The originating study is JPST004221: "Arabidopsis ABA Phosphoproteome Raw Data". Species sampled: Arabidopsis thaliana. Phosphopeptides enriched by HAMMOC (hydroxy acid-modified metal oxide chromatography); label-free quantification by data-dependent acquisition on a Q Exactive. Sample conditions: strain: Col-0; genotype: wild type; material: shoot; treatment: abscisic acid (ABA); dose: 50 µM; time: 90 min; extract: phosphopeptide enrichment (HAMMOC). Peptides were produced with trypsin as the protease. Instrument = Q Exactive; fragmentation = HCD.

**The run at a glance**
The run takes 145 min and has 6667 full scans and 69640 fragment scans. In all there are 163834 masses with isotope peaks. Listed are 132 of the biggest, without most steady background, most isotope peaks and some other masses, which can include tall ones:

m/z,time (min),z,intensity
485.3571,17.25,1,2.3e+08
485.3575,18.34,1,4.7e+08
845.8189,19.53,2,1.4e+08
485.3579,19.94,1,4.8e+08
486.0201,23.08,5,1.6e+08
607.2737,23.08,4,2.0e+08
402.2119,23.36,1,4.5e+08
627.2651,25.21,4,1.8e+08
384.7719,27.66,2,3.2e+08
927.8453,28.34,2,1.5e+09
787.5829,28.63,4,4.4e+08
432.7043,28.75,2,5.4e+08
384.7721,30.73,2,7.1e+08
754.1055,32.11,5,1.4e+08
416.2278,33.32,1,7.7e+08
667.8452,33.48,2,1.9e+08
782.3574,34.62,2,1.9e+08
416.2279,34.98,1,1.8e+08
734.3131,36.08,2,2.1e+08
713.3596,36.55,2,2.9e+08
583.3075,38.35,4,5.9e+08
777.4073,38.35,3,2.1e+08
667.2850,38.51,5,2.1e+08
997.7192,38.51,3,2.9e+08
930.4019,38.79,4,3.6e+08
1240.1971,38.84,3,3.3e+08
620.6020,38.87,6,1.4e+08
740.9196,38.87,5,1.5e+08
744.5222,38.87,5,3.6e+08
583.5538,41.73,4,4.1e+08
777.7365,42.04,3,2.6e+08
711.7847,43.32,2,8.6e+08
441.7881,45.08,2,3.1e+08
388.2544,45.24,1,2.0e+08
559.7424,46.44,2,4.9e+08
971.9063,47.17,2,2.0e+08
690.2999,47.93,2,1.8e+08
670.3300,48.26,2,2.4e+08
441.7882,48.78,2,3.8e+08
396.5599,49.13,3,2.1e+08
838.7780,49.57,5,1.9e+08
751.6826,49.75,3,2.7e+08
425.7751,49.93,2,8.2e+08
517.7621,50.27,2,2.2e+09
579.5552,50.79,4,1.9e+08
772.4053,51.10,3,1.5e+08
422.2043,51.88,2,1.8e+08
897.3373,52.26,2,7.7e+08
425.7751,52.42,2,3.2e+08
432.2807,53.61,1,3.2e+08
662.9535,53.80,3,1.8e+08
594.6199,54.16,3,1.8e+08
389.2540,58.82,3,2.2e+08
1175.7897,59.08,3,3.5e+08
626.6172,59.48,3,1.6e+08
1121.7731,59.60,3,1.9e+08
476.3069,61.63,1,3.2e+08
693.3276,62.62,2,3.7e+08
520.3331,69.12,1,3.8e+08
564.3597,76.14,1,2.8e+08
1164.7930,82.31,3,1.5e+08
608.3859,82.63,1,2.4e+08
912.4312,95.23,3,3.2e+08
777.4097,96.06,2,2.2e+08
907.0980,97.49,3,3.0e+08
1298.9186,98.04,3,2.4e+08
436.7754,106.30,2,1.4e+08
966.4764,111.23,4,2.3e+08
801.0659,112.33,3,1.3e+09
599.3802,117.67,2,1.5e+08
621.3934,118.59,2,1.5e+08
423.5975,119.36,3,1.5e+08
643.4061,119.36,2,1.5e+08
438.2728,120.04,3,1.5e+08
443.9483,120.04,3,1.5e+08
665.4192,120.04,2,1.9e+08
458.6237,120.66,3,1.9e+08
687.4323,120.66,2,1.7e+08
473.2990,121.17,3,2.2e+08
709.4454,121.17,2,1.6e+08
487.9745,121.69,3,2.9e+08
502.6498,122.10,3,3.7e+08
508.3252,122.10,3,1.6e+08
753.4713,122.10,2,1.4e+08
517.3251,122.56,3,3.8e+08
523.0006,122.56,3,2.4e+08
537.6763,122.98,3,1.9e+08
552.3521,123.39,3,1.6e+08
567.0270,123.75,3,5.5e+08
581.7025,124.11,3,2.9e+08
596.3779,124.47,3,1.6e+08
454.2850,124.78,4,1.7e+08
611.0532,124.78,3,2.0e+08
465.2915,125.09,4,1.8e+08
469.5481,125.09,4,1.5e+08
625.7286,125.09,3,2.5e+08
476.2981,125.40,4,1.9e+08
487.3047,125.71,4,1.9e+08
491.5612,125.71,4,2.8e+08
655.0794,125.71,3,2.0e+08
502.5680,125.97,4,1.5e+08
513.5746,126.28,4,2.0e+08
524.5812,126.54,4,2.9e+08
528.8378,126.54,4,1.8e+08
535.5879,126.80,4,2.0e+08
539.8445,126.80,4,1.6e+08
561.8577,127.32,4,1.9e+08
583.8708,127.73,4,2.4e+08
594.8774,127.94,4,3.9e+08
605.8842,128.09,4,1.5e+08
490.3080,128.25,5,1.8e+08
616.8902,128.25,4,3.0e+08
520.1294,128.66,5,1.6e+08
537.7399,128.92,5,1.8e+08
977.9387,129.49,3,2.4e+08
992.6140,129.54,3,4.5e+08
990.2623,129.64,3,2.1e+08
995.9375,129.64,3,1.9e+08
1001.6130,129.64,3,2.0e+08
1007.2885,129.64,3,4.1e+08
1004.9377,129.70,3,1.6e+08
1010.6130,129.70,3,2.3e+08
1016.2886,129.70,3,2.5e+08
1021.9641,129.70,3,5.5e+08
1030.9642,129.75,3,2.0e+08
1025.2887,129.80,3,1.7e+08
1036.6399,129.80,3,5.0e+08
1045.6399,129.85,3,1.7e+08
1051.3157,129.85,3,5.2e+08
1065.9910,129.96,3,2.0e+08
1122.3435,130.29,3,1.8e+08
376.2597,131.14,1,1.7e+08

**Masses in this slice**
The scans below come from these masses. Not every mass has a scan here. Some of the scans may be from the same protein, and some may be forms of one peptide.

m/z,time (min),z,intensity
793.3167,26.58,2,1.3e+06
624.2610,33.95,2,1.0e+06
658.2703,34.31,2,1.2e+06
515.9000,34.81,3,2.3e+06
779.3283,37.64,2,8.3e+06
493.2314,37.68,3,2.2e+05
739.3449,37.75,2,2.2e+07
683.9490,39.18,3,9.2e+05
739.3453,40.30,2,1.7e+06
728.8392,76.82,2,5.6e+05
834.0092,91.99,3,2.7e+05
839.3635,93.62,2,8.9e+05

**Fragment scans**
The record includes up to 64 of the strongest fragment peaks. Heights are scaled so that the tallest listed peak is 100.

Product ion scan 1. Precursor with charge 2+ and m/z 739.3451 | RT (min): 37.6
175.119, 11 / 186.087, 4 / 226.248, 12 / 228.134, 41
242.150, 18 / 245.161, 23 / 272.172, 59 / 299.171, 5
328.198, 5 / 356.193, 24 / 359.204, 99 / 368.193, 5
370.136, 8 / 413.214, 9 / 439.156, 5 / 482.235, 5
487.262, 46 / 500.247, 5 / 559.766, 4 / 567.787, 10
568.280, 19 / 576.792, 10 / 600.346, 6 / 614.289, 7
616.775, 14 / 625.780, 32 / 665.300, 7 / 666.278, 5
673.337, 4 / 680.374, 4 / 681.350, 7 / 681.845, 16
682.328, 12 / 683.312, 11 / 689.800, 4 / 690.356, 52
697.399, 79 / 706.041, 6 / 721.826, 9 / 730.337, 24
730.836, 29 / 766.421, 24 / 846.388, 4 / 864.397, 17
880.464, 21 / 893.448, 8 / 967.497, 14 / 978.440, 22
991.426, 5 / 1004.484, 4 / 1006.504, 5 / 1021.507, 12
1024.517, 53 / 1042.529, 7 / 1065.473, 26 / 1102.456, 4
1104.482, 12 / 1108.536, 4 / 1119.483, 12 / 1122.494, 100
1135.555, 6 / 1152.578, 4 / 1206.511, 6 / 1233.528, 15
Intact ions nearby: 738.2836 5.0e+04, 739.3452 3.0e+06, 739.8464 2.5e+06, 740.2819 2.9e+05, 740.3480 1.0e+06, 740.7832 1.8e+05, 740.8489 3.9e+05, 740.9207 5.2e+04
Best match: GGLQGSNS[Phospho]PIQSPR (almost certain)
Peak assignments: y1 (175.119) | y2 (272.172) | y3 (359.204) | y4 (487.262) | y5 (600.346) | y6 (697.399) | y7 (864.397) | y8 (978.440) | y9 (1065.473) | y10 (1122.494) | y11^2 (625.780) | y12^2 (682.328) | b3 (228.134) | b4 (356.193) | b5 (413.214) | b6 (500.247) | b7 (614.289) | b10 (991.426) | b11 (1119.483) | b12 (1206.511) | y6-NH3 (680.374) | y7-H3PO4 (766.421) | y7-H2O (846.388) | y8-H3PO4 (880.464) | y9-H3PO4 (967.497) | y10-H3PO4 (1024.517) | y10-H2O (1104.482) | y11-H3PO4 (1152.578) | y11-NH3 (1233.528) | y11-H3PO4^2 (576.792) | y11-H2O^2 (616.775) | b6-H2O (482.235) | b8-H3PO4 (683.312) | b10-H3PO4 (893.448) | b11-H3PO4 (1021.507) | b11-NH3 (1102.456) | b12-H3PO4 (1108.536) | a4 (328.198) | prec-H3PO4^2 (690.356) | prec-H2O^2 (730.337) | prec-NH3^2 (730.836) | int QG (186.087) | int LQ (242.150) | int GLQ (299.171)

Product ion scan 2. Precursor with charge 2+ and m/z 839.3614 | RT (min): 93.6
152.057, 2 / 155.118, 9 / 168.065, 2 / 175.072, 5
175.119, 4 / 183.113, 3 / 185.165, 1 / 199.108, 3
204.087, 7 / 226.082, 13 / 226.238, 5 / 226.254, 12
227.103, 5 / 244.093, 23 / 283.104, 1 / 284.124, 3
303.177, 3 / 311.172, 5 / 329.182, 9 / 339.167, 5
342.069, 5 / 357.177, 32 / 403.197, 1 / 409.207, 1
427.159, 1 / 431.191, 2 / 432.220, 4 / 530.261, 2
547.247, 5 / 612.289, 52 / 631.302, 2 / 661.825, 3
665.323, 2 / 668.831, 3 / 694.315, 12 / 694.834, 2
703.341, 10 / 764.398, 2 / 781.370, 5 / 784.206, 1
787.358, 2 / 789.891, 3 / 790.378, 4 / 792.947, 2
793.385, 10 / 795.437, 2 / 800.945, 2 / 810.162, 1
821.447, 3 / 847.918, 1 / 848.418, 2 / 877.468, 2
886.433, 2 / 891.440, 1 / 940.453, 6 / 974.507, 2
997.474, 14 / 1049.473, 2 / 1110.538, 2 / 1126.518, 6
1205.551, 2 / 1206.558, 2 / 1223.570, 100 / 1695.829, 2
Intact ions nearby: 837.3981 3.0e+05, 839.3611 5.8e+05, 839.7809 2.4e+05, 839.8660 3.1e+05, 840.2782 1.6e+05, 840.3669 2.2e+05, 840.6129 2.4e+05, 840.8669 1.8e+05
Best match: SSS[Phospho]IPEGFVFDEQR (almost certain)
Peak assignments: y1 (175.119) | y2 (303.177) | y3 (432.220) | y4 (547.247) | y5 (694.315) | y6 (793.385) | y7 (940.453) | y8 (997.474) | y9 (1126.518) | y10 (1223.570) | y10^2 (612.289) | y11^2 (668.831) | b2 (175.072) | b3 (342.069) | y10-H2O (1205.551) | y12-H3PO4^2 (703.341) | b3-H3PO4 (244.093) | b4-H3PO4 (357.177) | b8-H3PO4 (787.358) | b9-H3PO4 (886.433) | prec-H3PO4^2 (790.378) | int PE-CO (199.108) | int PE (227.103) | int PEG (284.124) | int PEGF (431.191) | int PEGFV (530.261) | y10-H2O M+1 (1206.558)

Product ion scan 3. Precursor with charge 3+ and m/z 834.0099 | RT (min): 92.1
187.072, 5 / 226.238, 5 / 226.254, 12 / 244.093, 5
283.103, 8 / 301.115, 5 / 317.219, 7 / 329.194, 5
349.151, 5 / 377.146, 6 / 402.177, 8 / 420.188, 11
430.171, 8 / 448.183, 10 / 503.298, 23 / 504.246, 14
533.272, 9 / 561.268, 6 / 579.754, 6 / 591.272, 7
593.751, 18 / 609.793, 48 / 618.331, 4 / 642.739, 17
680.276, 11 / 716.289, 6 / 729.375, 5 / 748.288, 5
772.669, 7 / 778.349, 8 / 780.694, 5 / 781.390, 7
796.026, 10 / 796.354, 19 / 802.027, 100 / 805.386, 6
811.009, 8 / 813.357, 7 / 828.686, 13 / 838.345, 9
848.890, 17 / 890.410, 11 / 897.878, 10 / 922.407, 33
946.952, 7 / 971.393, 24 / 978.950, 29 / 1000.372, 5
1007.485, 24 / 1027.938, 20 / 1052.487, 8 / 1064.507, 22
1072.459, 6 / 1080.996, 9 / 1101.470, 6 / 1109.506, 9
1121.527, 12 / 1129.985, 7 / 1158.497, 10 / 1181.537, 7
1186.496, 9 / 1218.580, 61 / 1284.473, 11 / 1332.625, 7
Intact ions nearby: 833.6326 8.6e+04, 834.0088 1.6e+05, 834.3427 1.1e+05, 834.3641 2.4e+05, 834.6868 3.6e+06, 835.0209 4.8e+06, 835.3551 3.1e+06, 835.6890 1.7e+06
Best match: FSDDFGSGSAC[Carbamidomethyl]STPFVSAPSS[Phospho]PGR (less likely); else FSDDFGSGSAC[Carbamidomethyl]STPFVSAPS[Phospho]SPGR (less likely); else FSDDFGSGSAC[Carbamidomethyl]STPFVS[Phospho]APSSPGR (less likely)
Peak assignments (top candidate): y3 (329.194) | y6 (680.276) | y8 (838.345) | y11 (1181.537) | y11^2 (591.272)

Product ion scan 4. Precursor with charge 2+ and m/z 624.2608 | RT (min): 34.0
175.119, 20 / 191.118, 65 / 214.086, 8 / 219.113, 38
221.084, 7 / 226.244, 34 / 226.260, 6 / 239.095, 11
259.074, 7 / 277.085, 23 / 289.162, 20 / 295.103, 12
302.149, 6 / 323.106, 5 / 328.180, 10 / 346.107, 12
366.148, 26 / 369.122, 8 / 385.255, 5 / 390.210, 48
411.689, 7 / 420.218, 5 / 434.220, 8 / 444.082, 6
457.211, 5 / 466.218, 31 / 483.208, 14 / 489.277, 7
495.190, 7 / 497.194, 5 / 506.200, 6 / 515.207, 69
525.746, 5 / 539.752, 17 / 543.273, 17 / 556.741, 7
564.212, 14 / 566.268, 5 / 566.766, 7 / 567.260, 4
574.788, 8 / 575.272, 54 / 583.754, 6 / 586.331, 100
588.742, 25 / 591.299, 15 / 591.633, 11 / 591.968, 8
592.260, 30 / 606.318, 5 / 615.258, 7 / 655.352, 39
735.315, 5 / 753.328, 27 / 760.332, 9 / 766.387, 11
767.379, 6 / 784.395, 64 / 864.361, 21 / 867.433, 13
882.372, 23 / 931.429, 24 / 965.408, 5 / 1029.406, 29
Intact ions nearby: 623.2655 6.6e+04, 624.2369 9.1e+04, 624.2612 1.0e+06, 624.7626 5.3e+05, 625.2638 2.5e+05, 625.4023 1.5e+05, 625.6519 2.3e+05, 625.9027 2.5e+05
Best match: AFM[Oxidation]ES[Phospho]PVTNR (almost certain)
Peak assignments: y1 (175.119) | y2 (289.162) | y3 (390.210) | y4 (489.277) | y5 (586.331) | y6 (753.328) | y7 (882.372) | y8 (1029.406) | y8^2 (515.207) | y9^2 (588.742) | b2 (219.113) | b3 (366.148) | b4 (495.190) | y6-H3PO4 (655.352) | y6-H2O (735.315) | y6-H3PO4^2 (328.180) | y7-H3PO4 (784.395) | y7-H2O (864.361) | y8-H3PO4 (931.429) | y8-CH4SO (965.408) | y8-H3PO4^2 (466.218) | y8-CH4SO^2 (483.208) | y8-H2O^2 (506.200) | y9-H3PO4^2 (539.752) | y9-CH4SO^2 (556.741) | b3-CH4SO (302.149) | b5-H3PO4 (564.212) | b7-H3PO4 (760.332) | a2 (191.118) | prec-H3PO4^2 (575.272) | prec-CH4SO^2 (592.260) | prec-H2O^2 (615.258) | int M[Oxidation]E-H2O (259.074) | int M[Oxidation]E (277.085) | int M[Oxidation]ES[Phospho] (444.082)

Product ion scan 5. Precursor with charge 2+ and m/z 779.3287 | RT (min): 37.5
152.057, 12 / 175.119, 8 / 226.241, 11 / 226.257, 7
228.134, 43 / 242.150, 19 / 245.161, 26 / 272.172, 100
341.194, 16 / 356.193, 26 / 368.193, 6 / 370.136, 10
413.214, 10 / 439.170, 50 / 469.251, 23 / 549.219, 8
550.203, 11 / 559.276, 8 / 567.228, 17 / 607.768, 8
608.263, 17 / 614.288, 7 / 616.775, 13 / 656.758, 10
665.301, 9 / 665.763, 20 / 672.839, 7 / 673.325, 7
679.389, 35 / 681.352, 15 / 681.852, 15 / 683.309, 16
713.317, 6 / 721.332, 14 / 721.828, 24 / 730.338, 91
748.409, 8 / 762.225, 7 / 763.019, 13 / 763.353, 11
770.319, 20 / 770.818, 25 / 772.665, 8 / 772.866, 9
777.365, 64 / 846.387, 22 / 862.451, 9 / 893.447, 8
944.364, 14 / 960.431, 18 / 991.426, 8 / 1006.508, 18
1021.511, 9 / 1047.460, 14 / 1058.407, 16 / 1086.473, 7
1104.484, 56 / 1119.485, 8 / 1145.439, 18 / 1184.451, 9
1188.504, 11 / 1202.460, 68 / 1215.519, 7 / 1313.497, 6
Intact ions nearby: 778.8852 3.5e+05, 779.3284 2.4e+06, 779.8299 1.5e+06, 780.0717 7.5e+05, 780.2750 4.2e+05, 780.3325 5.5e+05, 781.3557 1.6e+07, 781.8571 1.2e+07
Compared with scan 1, the neutral mass is about 79.97 Da heavier. Recurring here: scan 1's b3, b4, b5, b7, b10, b11, y1 and y2. Shifted by that mass: that scan's y3 to 439.170, y4 to 567.228, y6 to 777.365, y7 to 944.364, y8 to 1058.407.
Best match: GGLQGSNS[Phospho]PIQS[Phospho]PR (almost certain)
Peak assignments: y1 (175.119) | y2 (272.172) | y3 (439.170) | y4 (567.228) | y6 (777.365) | y7 (944.364) | y8 (1058.407) | y9 (1145.439) | y10 (1202.460) | y11^2 (665.763) | b3 (228.134) | b4 (356.193) | b5 (413.214) | b7 (614.288) | b10 (991.426) | b11 (1119.485) | y3-H3PO4 (341.194) | y4-H3PO4 (469.251) | y4-H2O (549.219) | y4-NH3 (550.203) | y6-H3PO4 (679.389) | y7-H3PO4 (846.387) | y8-H3PO4 (960.431) | y9-H3PO4 (1047.460) | y10-H3PO4 (1104.484) | y10-H2O (1184.451) | y11-NH3 (1313.497) | y11-H3PO4^2 (616.775) | y11-H2O^2 (656.758) | b8-H3PO4 (683.309) | b10-H3PO4 (893.447) | b11-H3PO4 (1021.511) | b12-H3PO4 (1188.504) | prec-H3PO4^2 (730.338) | prec-H2O^2 (770.319) | prec-NH3^2 (770.818) | int LQ (242.150)

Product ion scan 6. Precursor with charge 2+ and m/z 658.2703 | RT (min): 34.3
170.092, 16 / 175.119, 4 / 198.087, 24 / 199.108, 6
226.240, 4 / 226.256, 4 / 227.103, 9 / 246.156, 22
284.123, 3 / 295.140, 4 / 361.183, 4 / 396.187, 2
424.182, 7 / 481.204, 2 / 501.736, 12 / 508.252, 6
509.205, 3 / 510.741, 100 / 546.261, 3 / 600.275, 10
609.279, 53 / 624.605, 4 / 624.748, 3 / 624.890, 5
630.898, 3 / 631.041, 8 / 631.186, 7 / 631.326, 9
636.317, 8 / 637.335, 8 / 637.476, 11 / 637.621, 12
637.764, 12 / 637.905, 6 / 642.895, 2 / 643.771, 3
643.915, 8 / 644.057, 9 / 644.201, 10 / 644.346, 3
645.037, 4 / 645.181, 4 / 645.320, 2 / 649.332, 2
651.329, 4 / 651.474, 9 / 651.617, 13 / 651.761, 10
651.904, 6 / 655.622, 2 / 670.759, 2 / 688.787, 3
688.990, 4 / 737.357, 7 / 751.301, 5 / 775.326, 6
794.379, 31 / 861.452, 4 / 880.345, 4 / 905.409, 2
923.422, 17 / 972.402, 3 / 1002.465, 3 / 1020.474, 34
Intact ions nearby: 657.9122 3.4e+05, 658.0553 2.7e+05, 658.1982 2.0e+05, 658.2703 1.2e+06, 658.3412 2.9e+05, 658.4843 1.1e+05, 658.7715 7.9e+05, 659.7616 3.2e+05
Best match: GS[Phospho]APEGTQFDAR (almost certain)
Peak assignments: y1 (175.119) | y2 (246.156) | y3 (361.183) | y4 (508.252) | y6 (737.357) | y7 (794.379) | y8 (923.422) | y9 (1020.474) | y9^2 (510.741) | y10^2 (546.261) | y8-H2O (905.409) | y9-H2O (1002.465) | y9-H2O^2 (501.736) | b3-H3PO4 (198.087) | b4-H3PO4 (295.140) | b5-H3PO4 (424.182) | b6-H3PO4 (481.204) | b10-H3PO4 (972.402) | prec-H3PO4^2 (609.279) | int PE-CO (199.108) | int PE (227.103) | int PEG (284.123)

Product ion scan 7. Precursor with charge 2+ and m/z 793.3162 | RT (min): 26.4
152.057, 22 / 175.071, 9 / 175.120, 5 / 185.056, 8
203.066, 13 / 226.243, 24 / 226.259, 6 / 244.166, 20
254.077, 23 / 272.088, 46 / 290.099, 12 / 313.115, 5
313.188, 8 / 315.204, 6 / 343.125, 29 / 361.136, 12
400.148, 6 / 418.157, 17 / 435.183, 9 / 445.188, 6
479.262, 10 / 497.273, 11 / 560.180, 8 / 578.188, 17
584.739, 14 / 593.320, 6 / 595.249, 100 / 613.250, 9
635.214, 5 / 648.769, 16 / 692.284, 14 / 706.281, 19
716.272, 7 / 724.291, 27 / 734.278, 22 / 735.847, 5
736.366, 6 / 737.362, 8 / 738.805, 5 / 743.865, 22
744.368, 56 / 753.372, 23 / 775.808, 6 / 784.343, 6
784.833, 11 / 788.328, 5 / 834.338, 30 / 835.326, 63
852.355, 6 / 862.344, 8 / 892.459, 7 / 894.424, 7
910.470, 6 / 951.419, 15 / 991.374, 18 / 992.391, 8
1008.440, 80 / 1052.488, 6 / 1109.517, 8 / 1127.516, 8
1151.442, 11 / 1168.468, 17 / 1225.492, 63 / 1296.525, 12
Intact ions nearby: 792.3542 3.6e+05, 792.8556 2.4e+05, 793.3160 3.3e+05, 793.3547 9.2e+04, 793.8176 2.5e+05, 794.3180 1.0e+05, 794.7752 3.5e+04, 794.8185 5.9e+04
Best match: DSSAGC[Carbamidomethyl]GVQEPSS[Phospho]PK (highly likely)
Peak assignments: y2 (244.166) | y5 (595.249) | y6 (724.291) | y7 (852.355) | y8 (951.419) | y9 (1008.440) | y10 (1168.468) | y10^2 (584.739) | y11 (1225.492) | y11^2 (613.250) | y12 (1296.525) | y12^2 (648.769) | y13^2 (692.284) | b2 (203.066) | b3 (290.099) | b4 (361.136) | b5 (418.157) | b6 (578.188) | b7 (635.214) | b8 (734.278) | b9 (862.344) | b10 (991.374) | y3-H3PO4 (313.188) | y5-H3PO4 (497.273) | y6-H2O (706.281) | y7-H2O (834.338) | y7-NH3 (835.326) | y9-H3PO4 (910.470) | y10-NH3 (1151.442) | y11-H3PO4 (1127.516) | b2-H2O (185.056) | b3-H2O (272.088) | b4-H2O (343.125) | b5-H2O (400.148) | b6-H2O (560.180) | b8-H2O (716.272) | a2 (175.071) | int C[Carbamidomethyl]GVQ (445.188)

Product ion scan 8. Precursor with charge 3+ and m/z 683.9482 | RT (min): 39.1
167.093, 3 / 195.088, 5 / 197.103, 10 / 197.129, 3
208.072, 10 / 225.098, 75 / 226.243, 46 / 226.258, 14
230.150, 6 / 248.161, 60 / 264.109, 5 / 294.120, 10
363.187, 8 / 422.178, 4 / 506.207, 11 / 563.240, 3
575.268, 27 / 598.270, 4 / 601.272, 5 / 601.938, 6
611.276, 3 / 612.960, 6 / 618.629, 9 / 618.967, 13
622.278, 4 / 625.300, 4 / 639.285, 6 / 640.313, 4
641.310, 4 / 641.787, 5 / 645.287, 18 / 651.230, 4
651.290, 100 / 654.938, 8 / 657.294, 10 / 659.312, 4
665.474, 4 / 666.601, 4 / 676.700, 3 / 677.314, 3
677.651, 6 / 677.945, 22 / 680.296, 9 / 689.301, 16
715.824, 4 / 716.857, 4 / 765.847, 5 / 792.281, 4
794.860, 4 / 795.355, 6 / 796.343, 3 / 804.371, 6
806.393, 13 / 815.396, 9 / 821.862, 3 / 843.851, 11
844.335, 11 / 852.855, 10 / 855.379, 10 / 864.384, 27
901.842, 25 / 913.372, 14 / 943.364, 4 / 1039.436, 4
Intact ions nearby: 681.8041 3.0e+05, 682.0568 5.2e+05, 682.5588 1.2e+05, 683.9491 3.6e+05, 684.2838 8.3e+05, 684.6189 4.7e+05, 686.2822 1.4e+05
Best match: SHS[Phospho]QTFSRPLSS[Phospho]PDDTK (more likely than not); else SHS[Phospho]QTFSRPLS[Phospho]SPDDTK (less likely)
Peak assignments (top candidate): y2 (248.161) | y3 (363.187) | y5 (575.268) | y9 (1039.436) | y10^2 (598.270) | y11^2 (641.787) | y13^2 (765.847) | y15^2 (913.372) | y16^3 (654.938) | b2 (225.098) | b8^2 (506.207) | b10^2 (611.276) | b14^2 (844.335) | b15^2 (901.842) | y2-H2O (230.150) | y13-H3PO4^2 (716.857) | y15-H3PO4^2 (864.384) | b3-H3PO4 (294.120) | b4-H3PO4 (422.178) | b12-H3PO4^2 (689.301) | b15-H3PO4^2 (852.855) | b16-H2O^2 (943.364) | a2 (197.103) | prec-H3PO4^3 (651.290) | prec-H2O^3 (677.945)

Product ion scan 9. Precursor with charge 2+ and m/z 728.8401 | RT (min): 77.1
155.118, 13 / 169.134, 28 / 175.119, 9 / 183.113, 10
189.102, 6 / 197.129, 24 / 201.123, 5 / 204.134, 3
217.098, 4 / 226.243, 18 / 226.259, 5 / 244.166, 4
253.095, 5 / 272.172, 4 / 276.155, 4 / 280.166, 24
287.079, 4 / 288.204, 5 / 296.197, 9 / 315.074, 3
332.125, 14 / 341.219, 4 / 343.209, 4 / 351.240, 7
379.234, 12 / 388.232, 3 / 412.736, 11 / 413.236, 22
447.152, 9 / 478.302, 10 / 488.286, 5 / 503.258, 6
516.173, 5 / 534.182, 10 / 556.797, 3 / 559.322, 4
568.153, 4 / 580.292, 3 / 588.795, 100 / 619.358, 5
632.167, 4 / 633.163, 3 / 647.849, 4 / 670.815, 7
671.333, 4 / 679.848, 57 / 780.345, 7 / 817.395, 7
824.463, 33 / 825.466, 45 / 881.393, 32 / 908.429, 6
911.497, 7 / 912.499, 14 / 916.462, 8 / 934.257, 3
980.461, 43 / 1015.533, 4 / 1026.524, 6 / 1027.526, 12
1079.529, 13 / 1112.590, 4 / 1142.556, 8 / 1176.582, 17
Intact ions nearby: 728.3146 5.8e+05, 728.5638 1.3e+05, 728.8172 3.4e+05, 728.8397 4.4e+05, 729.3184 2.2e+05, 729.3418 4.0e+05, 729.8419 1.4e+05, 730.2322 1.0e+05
Best match: S[Phospho]LPVVTEM[Oxidation]DIEK (almost certain)
Peak assignments: y2 (276.155) | y6 (780.345) | y7 (881.393) | y8 (980.461) | y9 (1079.529) | y10 (1176.582) | y10^2 (588.795) | y7-CH4SO (817.395) | y8-CH4SO (916.462) | y9-CH4SO (1015.533) | y10-CH4SO (1112.590) | y10-CH4SO^2 (556.797) | b2-H3PO4 (183.113) | b3-H3PO4 (280.166) | b4-H3PO4 (379.234) | b5-H3PO4 (478.302) | a2 (253.095) | prec-H3PO4^2 (679.848) | int PV-CO (169.134) | int PV (197.129) | int VT (201.123) | int PVV (296.197)

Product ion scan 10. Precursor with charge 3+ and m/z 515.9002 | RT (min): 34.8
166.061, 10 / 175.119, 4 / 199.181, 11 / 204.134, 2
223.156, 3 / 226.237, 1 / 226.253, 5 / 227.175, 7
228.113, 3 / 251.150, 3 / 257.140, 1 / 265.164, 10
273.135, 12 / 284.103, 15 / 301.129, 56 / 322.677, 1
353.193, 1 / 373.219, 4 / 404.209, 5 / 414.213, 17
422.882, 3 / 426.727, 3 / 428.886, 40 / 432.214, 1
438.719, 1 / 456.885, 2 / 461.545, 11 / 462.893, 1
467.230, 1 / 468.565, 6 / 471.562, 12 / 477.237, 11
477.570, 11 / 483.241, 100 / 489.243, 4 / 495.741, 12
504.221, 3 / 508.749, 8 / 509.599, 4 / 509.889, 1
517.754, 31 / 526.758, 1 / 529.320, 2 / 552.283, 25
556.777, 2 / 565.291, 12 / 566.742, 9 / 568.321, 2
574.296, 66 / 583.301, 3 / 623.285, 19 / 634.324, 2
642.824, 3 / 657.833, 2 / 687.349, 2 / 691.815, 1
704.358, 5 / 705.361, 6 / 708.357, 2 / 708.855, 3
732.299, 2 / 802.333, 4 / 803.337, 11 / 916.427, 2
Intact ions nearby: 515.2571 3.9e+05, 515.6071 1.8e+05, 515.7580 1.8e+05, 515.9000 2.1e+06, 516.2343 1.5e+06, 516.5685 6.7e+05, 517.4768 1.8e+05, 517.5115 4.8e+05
Best match: YHLGTS[Phospho]YDRPTR (highly likely)
Peak assignments: y1 (175.119) | y3 (373.219) | y4 (529.320) | y4^2 (265.164) | y5^2 (322.677) | y6^2 (404.209) | y9^2 (566.742) | y10^2 (623.285) | y11^2 (691.815) | y11^3 (461.545) | b2 (301.129) | b3 (414.213) | y7-H3PO4^2 (438.719) | y8-H3PO4^2 (489.243) | y9-H3PO4^2 (517.754) | y10-H3PO4^2 (574.296) | y11-H3PO4^2 (642.824) | a2 (273.135) | prec-H3PO4^3 (483.241) | int HL-CO (223.156) | int HL (251.150)

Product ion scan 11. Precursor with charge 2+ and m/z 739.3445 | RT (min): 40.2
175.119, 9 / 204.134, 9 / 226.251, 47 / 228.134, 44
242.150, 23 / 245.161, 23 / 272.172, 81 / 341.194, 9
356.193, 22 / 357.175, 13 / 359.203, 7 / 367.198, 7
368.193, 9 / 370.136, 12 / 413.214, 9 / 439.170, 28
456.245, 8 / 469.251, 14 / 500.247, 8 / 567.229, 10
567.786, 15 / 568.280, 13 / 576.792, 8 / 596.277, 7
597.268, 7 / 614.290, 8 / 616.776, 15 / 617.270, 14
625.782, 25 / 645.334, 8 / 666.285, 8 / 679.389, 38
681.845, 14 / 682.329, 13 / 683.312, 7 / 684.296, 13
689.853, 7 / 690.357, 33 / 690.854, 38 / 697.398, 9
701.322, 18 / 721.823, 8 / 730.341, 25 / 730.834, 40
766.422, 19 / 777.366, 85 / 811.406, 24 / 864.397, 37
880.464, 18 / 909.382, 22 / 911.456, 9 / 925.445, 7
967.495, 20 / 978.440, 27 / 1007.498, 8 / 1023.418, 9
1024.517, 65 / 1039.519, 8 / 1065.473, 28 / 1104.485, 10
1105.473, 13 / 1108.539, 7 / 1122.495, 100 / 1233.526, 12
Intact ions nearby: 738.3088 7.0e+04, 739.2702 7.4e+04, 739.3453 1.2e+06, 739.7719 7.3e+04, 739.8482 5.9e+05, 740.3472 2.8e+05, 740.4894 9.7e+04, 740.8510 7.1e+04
Same precursor as scan 1, but 3 min later. A modification may sit on another residue here, which would move the fragments between the two sites. The peaks in common include that scan's b7, y1, y2, y7, y8, y9, y10 and y11^2.
Best match: GGLQGSNSPIQS[Phospho]PR (almost certain)
Peak assignments: y1 (175.119) | y2 (272.172) | y3 (439.170) | y4 (567.229) | y6 (777.366) | y7 (864.397) | y8 (978.440) | y9 (1065.473) | y10 (1122.495) | y11^2 (625.782) | b3 (228.134) | b4 (356.193) | b5 (413.214) | b6 (500.247) | b7 (614.290) | b8 (701.322) | b10 (911.456) | b11 (1039.519) | y3-H3PO4 (341.194) | y4-H3PO4 (469.251) | y6-H3PO4 (679.389) | y7-H3PO4 (766.422) | y8-H3PO4 (880.464) | y9-H3PO4 (967.495) | y10-H3PO4 (1024.517) | y10-H2O (1104.485) | y10-NH3 (1105.473) | y11-NH3 (1233.526) | y11-H3PO4^2 (576.792) | y11-H2O^2 (616.776) | y11-NH3^2 (617.270) | b7-H2O (596.277) | b7-NH3 (597.268) | b8-H2O (683.312) | b8-NH3 (684.296) | b12-H3PO4 (1108.539) | prec-H3PO4^2 (690.357) | prec-H2O^2 (730.341) | prec-NH3^2 (730.834) | int LQ (242.150) | prec-H3PO4^2 M+1 (690.854)

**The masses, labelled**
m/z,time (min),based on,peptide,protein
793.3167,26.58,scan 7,DSSAGC[Carbamidomethyl]GVQEPSS[Phospho]PK,ABCB20
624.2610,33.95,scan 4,AFM[Oxidation]ES[Phospho]PVTNR,AFP4
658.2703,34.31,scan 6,GS[Phospho]APEGTQFDAR,EIF4A1
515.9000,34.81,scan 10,YHLGTS[Phospho]YDRPTR,"2-oxoglutarate dehydrogenase, mitochondrial (F4IWV2)"
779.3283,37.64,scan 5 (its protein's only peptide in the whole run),GGLQGSNS[Phospho]PIQS[Phospho]PR,hypothetical protein (A0A7G2EEC1) (rests on one peptide)
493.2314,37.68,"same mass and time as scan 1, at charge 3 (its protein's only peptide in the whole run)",GGLQGSNS[Phospho]PIQSPR,hypothetical protein (A0A7G2EEC1) (rests on one peptide)
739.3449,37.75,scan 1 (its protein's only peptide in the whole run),GGLQGSNS[Phospho]PIQSPR,hypothetical protein (A0A7G2EEC1) (rests on one peptide)
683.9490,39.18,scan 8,SHS[Phospho]QTFSRPLSS[Phospho]PDDTK (site uncertain),ABCB20
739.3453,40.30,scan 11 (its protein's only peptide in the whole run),GGLQGSNSPIQS[Phospho]PR,hypothetical protein (A0A7G2EEC1) (rests on one peptide)
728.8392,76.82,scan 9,S[Phospho]LPVVTEM[Oxidation]DIEK,AFP4
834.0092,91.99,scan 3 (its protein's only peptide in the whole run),FSDDFGSGSAC[Carbamidomethyl]STPFVSAPSS[Phospho]PGR (only a guess),"Stress response NST1-like protein (DUF1645) (Q9LZK2), if the peptide is right (rests on one peptide)"
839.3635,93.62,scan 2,SSS[Phospho]IPEGFVFDEQR,AFP4

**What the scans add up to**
- Scans 2, 4 and 9: 3 peptides of Ninja-family protein AFP4 (AFP4, Q9S7Z2). These scans cover residues 92-105, 133-144 and 154-163 of its 319 residues.
- Scans 7 and 8: 2 peptides of ABC transporter B family member 20 (ABCB20, Q9M3B9). These scans cover residues 675-689 and 789-805 of its 1408 residues.